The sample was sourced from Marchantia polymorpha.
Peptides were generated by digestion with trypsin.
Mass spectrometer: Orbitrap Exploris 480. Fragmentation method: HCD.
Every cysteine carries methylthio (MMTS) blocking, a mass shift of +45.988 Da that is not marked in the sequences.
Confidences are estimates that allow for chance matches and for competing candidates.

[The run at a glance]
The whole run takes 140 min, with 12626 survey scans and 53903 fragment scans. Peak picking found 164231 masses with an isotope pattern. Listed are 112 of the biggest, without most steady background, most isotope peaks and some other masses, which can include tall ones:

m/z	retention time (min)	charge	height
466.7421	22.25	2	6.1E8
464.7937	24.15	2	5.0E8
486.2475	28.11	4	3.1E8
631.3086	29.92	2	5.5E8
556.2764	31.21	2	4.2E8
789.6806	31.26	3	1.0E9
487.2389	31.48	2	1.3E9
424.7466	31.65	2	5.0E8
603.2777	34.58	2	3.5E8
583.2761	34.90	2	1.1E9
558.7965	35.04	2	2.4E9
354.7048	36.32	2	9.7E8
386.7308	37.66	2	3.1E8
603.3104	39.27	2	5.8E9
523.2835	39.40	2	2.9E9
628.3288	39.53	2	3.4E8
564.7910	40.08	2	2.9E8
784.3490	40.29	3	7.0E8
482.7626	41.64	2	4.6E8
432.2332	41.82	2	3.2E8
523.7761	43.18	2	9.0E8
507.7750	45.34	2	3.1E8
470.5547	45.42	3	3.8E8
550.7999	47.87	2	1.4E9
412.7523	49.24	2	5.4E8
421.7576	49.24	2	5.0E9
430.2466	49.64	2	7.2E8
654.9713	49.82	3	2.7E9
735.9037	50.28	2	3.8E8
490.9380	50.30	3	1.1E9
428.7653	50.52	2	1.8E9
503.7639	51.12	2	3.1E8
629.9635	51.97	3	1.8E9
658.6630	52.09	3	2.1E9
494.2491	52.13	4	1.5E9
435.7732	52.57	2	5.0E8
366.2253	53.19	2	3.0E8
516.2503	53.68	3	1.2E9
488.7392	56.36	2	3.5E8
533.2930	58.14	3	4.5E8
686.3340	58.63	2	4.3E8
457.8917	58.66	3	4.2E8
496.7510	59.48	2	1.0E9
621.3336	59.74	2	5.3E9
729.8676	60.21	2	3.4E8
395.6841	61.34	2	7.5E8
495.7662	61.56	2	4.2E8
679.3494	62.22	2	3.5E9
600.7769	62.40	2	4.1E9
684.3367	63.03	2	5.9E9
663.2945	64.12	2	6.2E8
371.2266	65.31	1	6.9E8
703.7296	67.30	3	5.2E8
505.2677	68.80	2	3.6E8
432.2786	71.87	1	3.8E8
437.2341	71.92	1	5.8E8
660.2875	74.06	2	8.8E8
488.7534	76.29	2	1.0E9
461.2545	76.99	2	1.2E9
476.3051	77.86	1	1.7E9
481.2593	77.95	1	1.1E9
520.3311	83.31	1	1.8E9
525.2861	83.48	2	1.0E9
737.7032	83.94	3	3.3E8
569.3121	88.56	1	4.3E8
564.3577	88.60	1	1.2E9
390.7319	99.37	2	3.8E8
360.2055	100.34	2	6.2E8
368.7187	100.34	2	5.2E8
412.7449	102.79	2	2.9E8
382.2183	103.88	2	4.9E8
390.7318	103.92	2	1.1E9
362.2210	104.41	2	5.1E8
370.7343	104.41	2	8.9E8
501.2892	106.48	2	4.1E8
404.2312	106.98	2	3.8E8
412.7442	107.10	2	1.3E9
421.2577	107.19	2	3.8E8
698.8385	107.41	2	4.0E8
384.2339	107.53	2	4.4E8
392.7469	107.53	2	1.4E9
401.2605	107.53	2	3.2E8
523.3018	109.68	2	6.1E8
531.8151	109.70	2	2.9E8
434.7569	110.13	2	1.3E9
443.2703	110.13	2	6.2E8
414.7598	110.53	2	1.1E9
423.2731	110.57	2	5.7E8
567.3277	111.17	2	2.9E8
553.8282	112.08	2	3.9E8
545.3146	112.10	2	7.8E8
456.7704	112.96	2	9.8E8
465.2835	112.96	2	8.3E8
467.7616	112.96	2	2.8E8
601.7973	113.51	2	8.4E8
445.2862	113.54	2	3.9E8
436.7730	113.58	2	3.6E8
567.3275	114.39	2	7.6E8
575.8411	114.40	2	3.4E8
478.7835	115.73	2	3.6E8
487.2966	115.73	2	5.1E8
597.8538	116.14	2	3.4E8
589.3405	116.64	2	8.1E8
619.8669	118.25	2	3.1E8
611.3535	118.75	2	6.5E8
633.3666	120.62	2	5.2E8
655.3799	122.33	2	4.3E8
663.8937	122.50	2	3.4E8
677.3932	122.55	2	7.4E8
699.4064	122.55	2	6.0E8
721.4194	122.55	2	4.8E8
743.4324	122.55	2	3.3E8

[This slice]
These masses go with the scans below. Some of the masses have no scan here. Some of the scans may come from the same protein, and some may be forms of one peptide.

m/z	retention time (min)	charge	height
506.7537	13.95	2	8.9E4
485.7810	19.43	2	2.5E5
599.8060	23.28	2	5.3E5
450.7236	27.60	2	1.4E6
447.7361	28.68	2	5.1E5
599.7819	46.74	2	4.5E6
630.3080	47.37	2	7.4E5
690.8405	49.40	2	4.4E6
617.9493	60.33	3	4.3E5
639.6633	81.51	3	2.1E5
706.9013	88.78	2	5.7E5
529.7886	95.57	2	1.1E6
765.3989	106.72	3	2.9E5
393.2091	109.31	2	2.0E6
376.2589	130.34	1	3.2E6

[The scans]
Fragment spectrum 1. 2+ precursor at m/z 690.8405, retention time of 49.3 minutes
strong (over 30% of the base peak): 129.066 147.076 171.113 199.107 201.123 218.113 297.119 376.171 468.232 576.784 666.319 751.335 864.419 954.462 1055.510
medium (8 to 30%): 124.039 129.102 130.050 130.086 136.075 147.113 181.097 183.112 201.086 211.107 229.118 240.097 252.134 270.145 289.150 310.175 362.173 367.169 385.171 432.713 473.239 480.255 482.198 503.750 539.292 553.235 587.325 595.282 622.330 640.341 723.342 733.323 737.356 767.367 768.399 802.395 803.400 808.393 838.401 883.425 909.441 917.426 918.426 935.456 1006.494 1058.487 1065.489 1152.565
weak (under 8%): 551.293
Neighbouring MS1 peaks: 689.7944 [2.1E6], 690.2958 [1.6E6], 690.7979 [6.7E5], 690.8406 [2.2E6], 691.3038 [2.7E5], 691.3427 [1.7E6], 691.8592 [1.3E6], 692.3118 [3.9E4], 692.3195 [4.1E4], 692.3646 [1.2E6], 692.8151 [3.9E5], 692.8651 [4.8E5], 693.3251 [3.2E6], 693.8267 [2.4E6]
Fragment assignments: none
What it could be: unidentified

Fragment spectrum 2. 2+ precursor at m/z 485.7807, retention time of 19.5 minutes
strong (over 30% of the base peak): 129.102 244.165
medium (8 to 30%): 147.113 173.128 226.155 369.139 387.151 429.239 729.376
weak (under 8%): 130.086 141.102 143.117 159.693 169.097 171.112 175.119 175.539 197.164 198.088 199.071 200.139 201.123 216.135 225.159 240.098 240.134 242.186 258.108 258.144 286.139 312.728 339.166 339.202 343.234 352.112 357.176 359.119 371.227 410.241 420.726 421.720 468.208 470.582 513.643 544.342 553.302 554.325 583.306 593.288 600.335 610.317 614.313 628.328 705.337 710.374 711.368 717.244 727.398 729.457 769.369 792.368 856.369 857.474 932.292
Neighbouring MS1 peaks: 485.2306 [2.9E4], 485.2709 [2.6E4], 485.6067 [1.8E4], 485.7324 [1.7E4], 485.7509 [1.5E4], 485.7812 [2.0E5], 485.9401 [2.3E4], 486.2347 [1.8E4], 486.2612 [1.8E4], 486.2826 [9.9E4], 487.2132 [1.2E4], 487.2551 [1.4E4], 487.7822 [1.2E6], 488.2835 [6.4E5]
Fragment assignments: y1-H2O (129.102), y2 (244.165), y6 (729.376), y7++ (429.239), int EQE-H2O (369.139), y1 (147.113), y2-H2O (226.155), int EQE (387.151), y7 (857.474), b6 (727.398), b2 (242.186), y7-NH3++ (420.726), y1-NH3 (130.086), y5 (600.335), y6-H2O (711.368), b3 (371.227), y3 (343.234), int QEV-H2O (339.166), b5 (628.328), y5-NH3 (583.306), int QEV (357.176), b2-NH3 (225.159), b6-NH3 (710.374), b5-H2O (610.317)
What it could be:
1. LKEQEVPK, probability 99%

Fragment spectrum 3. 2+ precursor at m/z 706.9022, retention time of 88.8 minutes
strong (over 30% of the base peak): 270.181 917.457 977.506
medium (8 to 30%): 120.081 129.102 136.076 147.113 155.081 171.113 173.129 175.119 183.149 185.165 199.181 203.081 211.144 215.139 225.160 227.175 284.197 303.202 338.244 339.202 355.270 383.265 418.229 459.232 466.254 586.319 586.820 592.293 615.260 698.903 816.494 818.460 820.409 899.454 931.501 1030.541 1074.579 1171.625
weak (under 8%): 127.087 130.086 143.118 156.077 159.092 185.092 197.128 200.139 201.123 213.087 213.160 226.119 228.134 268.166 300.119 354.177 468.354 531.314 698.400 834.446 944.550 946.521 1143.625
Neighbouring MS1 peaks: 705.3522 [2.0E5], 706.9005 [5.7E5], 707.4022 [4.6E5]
Fragment assignments: y9 (917.457), b3 (270.181), b4 (383.265), y4 (418.229), a4 (355.270), y10 (1030.541), b2 (171.113), y1 (147.113), int LP-CO (183.149), y1-H2O (129.102), int PDSSLN(+0.98) (615.260), int LP (211.144), y9-H2O (899.454), int IL (227.175), int SL-CO (173.129), y3 (303.202), int IL-CO (199.181), y8 (820.409), int VI-CO (185.165), y9++ (459.232), y11 (1143.625), int VI (213.160), y5 (531.314), a2 (143.118), int SL (201.123), int PD (213.087), y1-NH3 (130.086), int PDS (300.119), int PD-CO (185.092)
What it could be:
1. LGVILPDSSLN(+0.98)GVK, probability 99%

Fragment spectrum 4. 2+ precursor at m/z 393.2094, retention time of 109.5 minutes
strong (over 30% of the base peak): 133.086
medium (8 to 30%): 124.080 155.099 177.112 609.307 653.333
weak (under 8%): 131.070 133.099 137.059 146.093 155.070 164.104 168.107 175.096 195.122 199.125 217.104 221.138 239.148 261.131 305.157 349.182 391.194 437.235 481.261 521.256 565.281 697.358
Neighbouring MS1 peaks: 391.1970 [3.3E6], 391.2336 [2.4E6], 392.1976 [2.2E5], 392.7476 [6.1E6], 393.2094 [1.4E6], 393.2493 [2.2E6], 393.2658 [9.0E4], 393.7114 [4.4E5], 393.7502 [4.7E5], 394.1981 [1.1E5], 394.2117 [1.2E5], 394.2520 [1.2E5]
Fragment assignments: none
What it could be: not identified

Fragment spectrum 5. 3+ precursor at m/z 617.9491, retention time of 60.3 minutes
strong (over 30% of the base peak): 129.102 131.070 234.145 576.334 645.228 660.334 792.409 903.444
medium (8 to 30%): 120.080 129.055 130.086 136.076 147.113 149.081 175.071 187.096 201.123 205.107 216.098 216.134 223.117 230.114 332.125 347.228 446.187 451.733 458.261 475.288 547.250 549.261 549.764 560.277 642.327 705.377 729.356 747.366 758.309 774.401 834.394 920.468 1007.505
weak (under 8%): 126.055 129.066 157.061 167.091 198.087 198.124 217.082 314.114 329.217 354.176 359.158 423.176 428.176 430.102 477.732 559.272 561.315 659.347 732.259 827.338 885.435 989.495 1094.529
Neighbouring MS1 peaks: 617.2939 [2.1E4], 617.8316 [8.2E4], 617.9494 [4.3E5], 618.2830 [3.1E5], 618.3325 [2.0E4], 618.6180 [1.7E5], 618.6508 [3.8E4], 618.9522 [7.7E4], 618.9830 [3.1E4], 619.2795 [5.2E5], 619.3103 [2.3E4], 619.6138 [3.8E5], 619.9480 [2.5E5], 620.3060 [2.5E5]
Fragment assignments: y7 (792.409), y1-H2O (129.102), y5 (576.334), y2 (234.145), b6-H3PO4 (660.334), b5 (645.228), y8-NH3 (903.444), y2-H2O (216.134), y6 (705.377), int SQ (216.098), y3 (347.228), y1 (147.113), b5-H3PO4 (547.250), b7-H3PO4 (747.366), int LS (201.123), y4 (475.288), y8 (920.468), y8-H2O++ (451.733), y1-NH3 (130.086), int TQ (230.114), y9 (1007.505), y7-H2O (774.401), b6 (758.309), y4-NH3 (458.261), int QSET (446.187), b8-H3PO4 (834.394), imm. F (120.080), int SS (175.071), b5-H2O++ (314.114), y9-H2O (989.495), b2-H3PO4 (198.124), y10 (1094.529), int SS-H2O (157.061), b7++ (423.176), int SQ-H2O (198.087), y3-H2O (329.217), b7-H2O (827.338), int ETQ (359.158), int SE (217.082)
What it could be:
1. S(+79.97)KSFDLSSQSETQLSK, probability 55%
2. SKS(+79.97)FDLSSQSETQLSK, probability 45%
Localization is not certain.

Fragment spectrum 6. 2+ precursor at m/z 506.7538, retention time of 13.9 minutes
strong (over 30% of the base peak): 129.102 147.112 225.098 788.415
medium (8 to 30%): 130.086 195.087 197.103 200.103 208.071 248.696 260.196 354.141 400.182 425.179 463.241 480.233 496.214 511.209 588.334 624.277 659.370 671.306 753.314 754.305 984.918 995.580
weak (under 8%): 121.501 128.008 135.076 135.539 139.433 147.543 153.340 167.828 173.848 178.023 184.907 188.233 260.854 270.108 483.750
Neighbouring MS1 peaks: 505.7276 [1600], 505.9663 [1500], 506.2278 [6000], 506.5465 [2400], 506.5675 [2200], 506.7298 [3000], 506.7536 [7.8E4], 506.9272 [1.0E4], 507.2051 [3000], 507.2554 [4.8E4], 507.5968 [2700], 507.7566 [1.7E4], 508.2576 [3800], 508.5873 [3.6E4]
Fragment assignments: b2 (225.098), y7 (788.415), y1-H2O (129.102), y1 (147.112), y2 (260.196), a2 (197.103), b3 (354.141), y6 (659.370), b6 (624.277), y8++ (463.241), y1-NH3 (130.086), b7 (753.314), b5 (496.214), y5 (588.334), b4 (425.179), int EAAQ (400.182), int AQ (200.103)
What it could be:
1. SHEAAQELK, probability 99%

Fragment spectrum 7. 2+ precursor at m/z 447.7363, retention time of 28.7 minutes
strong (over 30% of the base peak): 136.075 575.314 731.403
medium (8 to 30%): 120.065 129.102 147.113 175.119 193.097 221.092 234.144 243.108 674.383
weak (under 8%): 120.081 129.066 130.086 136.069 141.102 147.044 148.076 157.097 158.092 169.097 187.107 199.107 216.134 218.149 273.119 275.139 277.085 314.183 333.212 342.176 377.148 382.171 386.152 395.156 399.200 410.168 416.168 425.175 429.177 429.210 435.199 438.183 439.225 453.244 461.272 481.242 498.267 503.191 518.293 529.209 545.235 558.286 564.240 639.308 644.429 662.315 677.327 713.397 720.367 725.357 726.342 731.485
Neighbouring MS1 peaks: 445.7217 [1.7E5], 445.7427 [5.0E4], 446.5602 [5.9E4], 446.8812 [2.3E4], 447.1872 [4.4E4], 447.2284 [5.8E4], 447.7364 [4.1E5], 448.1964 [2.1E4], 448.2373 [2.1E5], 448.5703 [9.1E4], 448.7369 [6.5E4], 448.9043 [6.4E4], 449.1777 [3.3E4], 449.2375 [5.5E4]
Fragment assignments: imm. Y (136.075), y6 (575.314), y8 (731.403), y1-H2O (129.102), b2 (221.092), y7 (674.383), y2 (234.144), y1 (147.113), int GGQ (243.108), a2 (193.097), int VGGQ (342.176), y1-NH3 (130.086), y3 (333.212), y5 (518.293), precursor-NH3++ (439.225), b6-NH3 (545.235), y2-H2O (216.134), int GV (157.097), y8-H2O (713.397), int VS-H2O (169.097), y4 (461.272), int VS (187.107), y6-NH3 (558.286)
What it could be:
1. YGVGGQVSK, probability 99%

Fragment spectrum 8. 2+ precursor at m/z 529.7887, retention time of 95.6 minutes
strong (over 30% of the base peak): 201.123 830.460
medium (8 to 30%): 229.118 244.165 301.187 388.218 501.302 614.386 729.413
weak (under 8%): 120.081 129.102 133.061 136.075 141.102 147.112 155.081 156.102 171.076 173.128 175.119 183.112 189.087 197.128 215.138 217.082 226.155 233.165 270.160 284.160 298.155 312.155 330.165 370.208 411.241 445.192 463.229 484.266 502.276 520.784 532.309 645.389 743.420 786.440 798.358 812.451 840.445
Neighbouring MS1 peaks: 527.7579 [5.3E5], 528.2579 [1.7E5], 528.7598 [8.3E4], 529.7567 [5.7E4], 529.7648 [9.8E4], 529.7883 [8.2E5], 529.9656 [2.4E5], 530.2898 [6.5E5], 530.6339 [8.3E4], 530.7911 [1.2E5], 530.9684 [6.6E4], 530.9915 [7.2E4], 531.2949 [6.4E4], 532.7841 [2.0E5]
Fragment assignments: a2 (201.123), y8 (830.460), y7 (729.413), y4 (388.218), b2 (229.118), y6 (614.386), y3 (301.187), y5 (501.302), y2 (244.165), y1-H2O (129.102), b3 (330.165), int TD (217.082), y8-H2O (812.451), y1 (147.112), y2-H2O (226.155), b4 (445.192), int IT (215.138), precursor-H2O++ (520.784), b3-H2O (312.155), y4-H2O (370.208), int GP (155.081), int TD-CO (189.087), y3-NH3 (284.160), int IT-H2O (197.128)
What it could be:
1. DITDLLSGPK, probability 99%

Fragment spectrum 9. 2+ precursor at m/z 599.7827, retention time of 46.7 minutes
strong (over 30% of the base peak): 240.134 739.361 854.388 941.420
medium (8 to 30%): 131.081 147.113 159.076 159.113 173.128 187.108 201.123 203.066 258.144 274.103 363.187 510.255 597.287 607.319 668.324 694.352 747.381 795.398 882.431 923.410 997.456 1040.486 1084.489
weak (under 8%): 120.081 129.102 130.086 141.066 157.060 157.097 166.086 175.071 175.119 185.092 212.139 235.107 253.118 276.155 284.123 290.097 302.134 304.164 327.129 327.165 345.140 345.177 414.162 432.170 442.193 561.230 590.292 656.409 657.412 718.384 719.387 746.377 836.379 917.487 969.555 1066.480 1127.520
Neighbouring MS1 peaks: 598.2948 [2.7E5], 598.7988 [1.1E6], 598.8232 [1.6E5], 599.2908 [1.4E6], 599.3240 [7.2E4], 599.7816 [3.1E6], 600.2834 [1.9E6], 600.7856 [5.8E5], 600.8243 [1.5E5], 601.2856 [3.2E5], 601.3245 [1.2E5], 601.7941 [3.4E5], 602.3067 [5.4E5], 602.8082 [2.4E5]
Fragment assignments: y9 (941.420), y8 (854.388), b3-H2O (240.134), y7 (739.361), int SV-CO (159.113), y5 (597.287), y6 (668.324), b2 (159.076), y3 (363.187), int SV (187.108), a2 (131.081), y4 (510.255), y10 (1040.486), b10 (923.410), b3 (258.144), int SD (203.066), y1 (147.113), int SDA (274.103), int SDAA (345.140), y1-H2O (129.102), imm. F (120.081), y2 (276.155), b4 (345.177), int SD-CO (175.071), int SF (235.107), b2-H2O (141.066), int VSD (302.134), b4-H2O (327.165), b5-H2O (442.193), b9 (836.379), int VSD-H2O (284.123), y1-NH3 (130.086), y11 (1127.520)
What it could be:
1. ASVSDAASFSEK, probability 99%

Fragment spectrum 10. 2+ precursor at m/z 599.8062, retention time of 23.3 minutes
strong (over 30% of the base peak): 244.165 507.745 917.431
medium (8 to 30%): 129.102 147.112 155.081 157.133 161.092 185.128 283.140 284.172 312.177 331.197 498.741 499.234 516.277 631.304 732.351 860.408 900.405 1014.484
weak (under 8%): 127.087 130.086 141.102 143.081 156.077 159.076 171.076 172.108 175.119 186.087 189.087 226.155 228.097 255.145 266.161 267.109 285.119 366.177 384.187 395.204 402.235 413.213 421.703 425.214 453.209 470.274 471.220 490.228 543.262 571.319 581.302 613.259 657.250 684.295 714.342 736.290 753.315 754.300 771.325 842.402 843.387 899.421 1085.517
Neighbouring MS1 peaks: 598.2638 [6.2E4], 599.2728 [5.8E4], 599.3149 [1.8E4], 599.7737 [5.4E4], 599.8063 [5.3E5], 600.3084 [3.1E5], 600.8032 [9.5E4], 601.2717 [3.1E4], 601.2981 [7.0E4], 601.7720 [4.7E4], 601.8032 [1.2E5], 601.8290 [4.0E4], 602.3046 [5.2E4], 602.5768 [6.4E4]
Fragment assignments: y10++ (507.745), y9 (917.431), y2 (244.165), y7 (732.351), a2 (157.133), y10 (1014.484), int PG (155.081), y8 (860.408), int PGQ (283.140), y10-H2O++ (498.741), y6 (631.304), b2 (185.128), y1-H2O (129.102), y1 (147.112), y3 (331.197), y10-NH3++ (499.234), y5 (516.277), y9-NH3 (900.405), y2-H2O (226.155), y11++ (543.262), y8-H2O++ (421.703), y8-NH3 (843.387), int PG-CO (127.087), y9-H2O (899.421), int PGQT (384.187), y1-NH3 (130.086), y7-H2O (714.342), y4 (402.235), int GQ (186.087), y8-H2O (842.402), int PGQTDN (613.259), int AS (159.076), y11 (1085.517)
What it could be:
1. IAPGQTDNASPK, probability 99%

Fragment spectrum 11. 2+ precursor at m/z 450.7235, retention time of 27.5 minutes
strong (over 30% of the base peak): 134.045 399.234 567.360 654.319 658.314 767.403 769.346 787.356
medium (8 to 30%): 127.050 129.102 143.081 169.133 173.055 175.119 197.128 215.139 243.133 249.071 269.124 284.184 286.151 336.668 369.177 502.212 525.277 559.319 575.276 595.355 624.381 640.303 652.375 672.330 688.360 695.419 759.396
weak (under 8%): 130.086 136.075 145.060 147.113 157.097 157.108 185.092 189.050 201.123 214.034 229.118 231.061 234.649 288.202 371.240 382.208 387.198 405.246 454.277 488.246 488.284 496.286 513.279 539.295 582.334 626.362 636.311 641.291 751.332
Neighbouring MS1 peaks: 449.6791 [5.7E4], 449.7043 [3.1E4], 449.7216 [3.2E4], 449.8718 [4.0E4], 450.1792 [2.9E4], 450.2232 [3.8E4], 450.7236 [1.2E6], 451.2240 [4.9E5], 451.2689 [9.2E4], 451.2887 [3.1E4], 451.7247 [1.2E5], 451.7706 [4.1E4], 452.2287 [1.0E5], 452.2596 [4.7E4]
Fragment assignments: y7 (787.356), y6-H2O (654.319), y7-H2O (769.346), y6 (672.330), y5 (575.276), y1 (175.119), y6++ (336.668), y3 (387.198), y4 (488.246), a2 (201.123), y1-H2O (157.108), b2 (229.118)
What it could be:
1. LDPSTPDR, probability 95%

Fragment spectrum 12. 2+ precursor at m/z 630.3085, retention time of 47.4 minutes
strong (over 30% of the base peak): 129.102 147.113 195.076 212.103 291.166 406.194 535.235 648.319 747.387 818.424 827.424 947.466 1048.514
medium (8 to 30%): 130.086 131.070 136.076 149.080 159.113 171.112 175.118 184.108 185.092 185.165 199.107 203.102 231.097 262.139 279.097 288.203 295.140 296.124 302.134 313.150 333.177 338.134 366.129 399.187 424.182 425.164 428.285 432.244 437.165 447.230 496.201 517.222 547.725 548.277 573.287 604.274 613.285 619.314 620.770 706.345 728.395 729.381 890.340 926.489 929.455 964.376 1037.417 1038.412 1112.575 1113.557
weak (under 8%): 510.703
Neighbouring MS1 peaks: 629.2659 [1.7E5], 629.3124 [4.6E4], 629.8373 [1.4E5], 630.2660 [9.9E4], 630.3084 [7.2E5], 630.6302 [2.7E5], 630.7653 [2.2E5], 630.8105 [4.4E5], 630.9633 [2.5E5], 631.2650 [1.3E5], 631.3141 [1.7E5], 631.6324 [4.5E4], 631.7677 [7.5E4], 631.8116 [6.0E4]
Fragment assignments: y6 (648.319), y8 (818.424), y9 (947.466), y7 (747.387), y10 (1048.514), y1-H2O (129.102), y1 (147.113), y3 (291.166), b2 (212.103), y5 (535.235), y4 (406.194), b2-NH3 (195.076), y1-NH3 (130.086), a2 (184.108), y9-H2O (929.455), y11++ (573.287), b3-NH3 (296.124), int PT (199.107), int AV (171.112), int TE (231.097), b3-H2O (295.140), y5-H2O (517.222), b4-NH3 (425.164), int TE-CO (203.102), b5-NH3 (496.201), int TEA (302.134), b3 (313.150), y7-H2O (729.381), b4-H2O (424.182), int PTEA (399.187)
What it could be:
1. NPTEAVLEDGSK, probability 99%

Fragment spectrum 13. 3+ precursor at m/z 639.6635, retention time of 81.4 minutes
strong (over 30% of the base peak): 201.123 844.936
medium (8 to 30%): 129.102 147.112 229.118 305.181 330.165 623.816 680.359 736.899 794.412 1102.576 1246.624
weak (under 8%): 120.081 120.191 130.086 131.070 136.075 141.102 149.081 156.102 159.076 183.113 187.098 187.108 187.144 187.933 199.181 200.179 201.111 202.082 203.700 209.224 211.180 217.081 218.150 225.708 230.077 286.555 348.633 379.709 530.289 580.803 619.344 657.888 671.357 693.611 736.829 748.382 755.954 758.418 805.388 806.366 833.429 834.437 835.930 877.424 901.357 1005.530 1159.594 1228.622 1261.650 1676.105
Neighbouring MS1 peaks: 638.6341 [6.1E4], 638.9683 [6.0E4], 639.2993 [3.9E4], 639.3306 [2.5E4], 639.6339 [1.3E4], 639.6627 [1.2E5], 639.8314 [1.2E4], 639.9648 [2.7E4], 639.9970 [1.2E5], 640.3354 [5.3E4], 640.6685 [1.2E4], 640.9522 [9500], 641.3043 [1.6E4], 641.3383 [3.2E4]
Relative to scan 8, the neutral mass is about 858.41 Da heavier. The peaks in common include scan 8's b2, b3 and y1. Shifted by that mass: that scan's y2 to 1102.576 (y10 here), y3 to 1159.594 (y11 here), y4 to 1246.624 (y12 here).
Fragment assignments: a2 (201.123), y16++ (844.936), b2 (229.118), y12++ (623.816), b3 (330.165), y12 (1246.624), y14++ (736.899), y3 (305.181), y15++ (794.412), y1 (147.112), y1-H2O (129.102), y10 (1102.576), y13++ (680.359), y2 (218.150), int TD (217.081), y11 (1159.594), y8 (877.424), y1-NH3 (130.086), y7 (748.382), y16-H2O++ (835.930), b6 (671.357), y6 (619.344), y12-H2O (1228.622), int SA (159.076), int SV (187.108)
What it could be:
1. DITDLLSGPKEEQSVSAK, probability 99%

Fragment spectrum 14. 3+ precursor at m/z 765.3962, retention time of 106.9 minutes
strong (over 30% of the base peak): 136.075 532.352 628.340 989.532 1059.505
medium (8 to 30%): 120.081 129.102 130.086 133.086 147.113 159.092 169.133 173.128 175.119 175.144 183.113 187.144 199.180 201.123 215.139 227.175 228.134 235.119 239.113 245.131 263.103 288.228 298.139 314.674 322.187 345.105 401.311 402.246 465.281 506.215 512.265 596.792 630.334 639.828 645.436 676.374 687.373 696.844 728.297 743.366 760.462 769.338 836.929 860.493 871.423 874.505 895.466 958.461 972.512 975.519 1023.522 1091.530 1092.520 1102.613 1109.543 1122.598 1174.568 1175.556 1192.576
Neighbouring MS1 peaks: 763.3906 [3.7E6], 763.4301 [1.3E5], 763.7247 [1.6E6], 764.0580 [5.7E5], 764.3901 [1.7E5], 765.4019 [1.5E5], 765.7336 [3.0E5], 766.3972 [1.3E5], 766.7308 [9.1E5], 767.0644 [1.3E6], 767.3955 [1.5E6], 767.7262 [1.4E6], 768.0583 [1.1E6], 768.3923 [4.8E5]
Fragment assignments: y6 (628.340), y10 (1059.505), y9 (958.461), imm. F (120.081), b9 (1023.522), b10 (1122.598), y7 (743.366), y4 (402.246), y8 (871.423), y1 (175.119), b8 (895.466), int GAV (228.134), y6++ (314.674), b9++ (512.265), b2 (263.103)
What it could be:
1. FDSLPHVVQVLTSQDPEGAVR, probability 99%

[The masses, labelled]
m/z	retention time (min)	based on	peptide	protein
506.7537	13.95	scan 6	SHEAAQELK	Uncharacterized protein (A0A176W5Y7)
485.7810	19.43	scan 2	LKEQEVPK	BP28 C-terminal domain-containing protein (A0AAF6AM24)
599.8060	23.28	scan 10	IAPGQTDNASPK	Uncharacterized protein (A0A176W8E3)
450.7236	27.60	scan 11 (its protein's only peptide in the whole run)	LDPSTPDR	Spindle and kinetochore-associated protein 3 (A0AAF6BTZ0) (rests on one peptide)
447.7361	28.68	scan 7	YGVGGQVSK	Uncharacterized protein (A0A176W8E3)
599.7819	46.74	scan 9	ASVSDAASFSEK	Exocyst complex component Sec8 (A0A176VWR5)
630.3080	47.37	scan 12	NPTEAVLEDGSK	Uncharacterized protein (A0A176W8E3)
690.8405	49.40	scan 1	unknown	-
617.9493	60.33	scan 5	S(+79.97)KSFDLSSQSETQLSK (site uncertain)	Uncharacterized protein (A0A176W8E3)
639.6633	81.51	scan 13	DITDLLSGPKEEQSVSAK	BP28 C-terminal domain-containing protein (A0AAF6AM24)
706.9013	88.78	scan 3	LGVILPDSSLN(+0.98)GVK	Uncharacterized protein (A0A176W8E3)
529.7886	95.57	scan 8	DITDLLSGPK	BP28 C-terminal domain-containing protein (A0AAF6AM24)
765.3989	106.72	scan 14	FDSLPHVVQVLTSQDPEGAVR	Exocyst complex component Sec8 (A0A176VWR5)
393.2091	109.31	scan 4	unknown	-
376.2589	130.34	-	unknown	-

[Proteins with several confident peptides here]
- Scans 2, 8 and 13: 3 peptides of BP28 C-terminal domain-containing protein (Mp_1g06160, A0AAF6AM24). These scans cover residues 1588-1595 and 1629-1646 of its 2153 residues.
- Scans 3, 5, 7, 10 and 12: 5 peptides of Uncharacterized protein (AXG93_1617s1170, A0A176W8E3). These scans cover residues 137-148, 482-507, 606-621 and 1073-1081 of its 1155 residues.
- Scans 9 and 14: 2 peptides of Exocyst complex component Sec8 (AXG93_197s1040, A0A176VWR5). These scans cover residues 29-49 and 497-508 of its 1099 residues.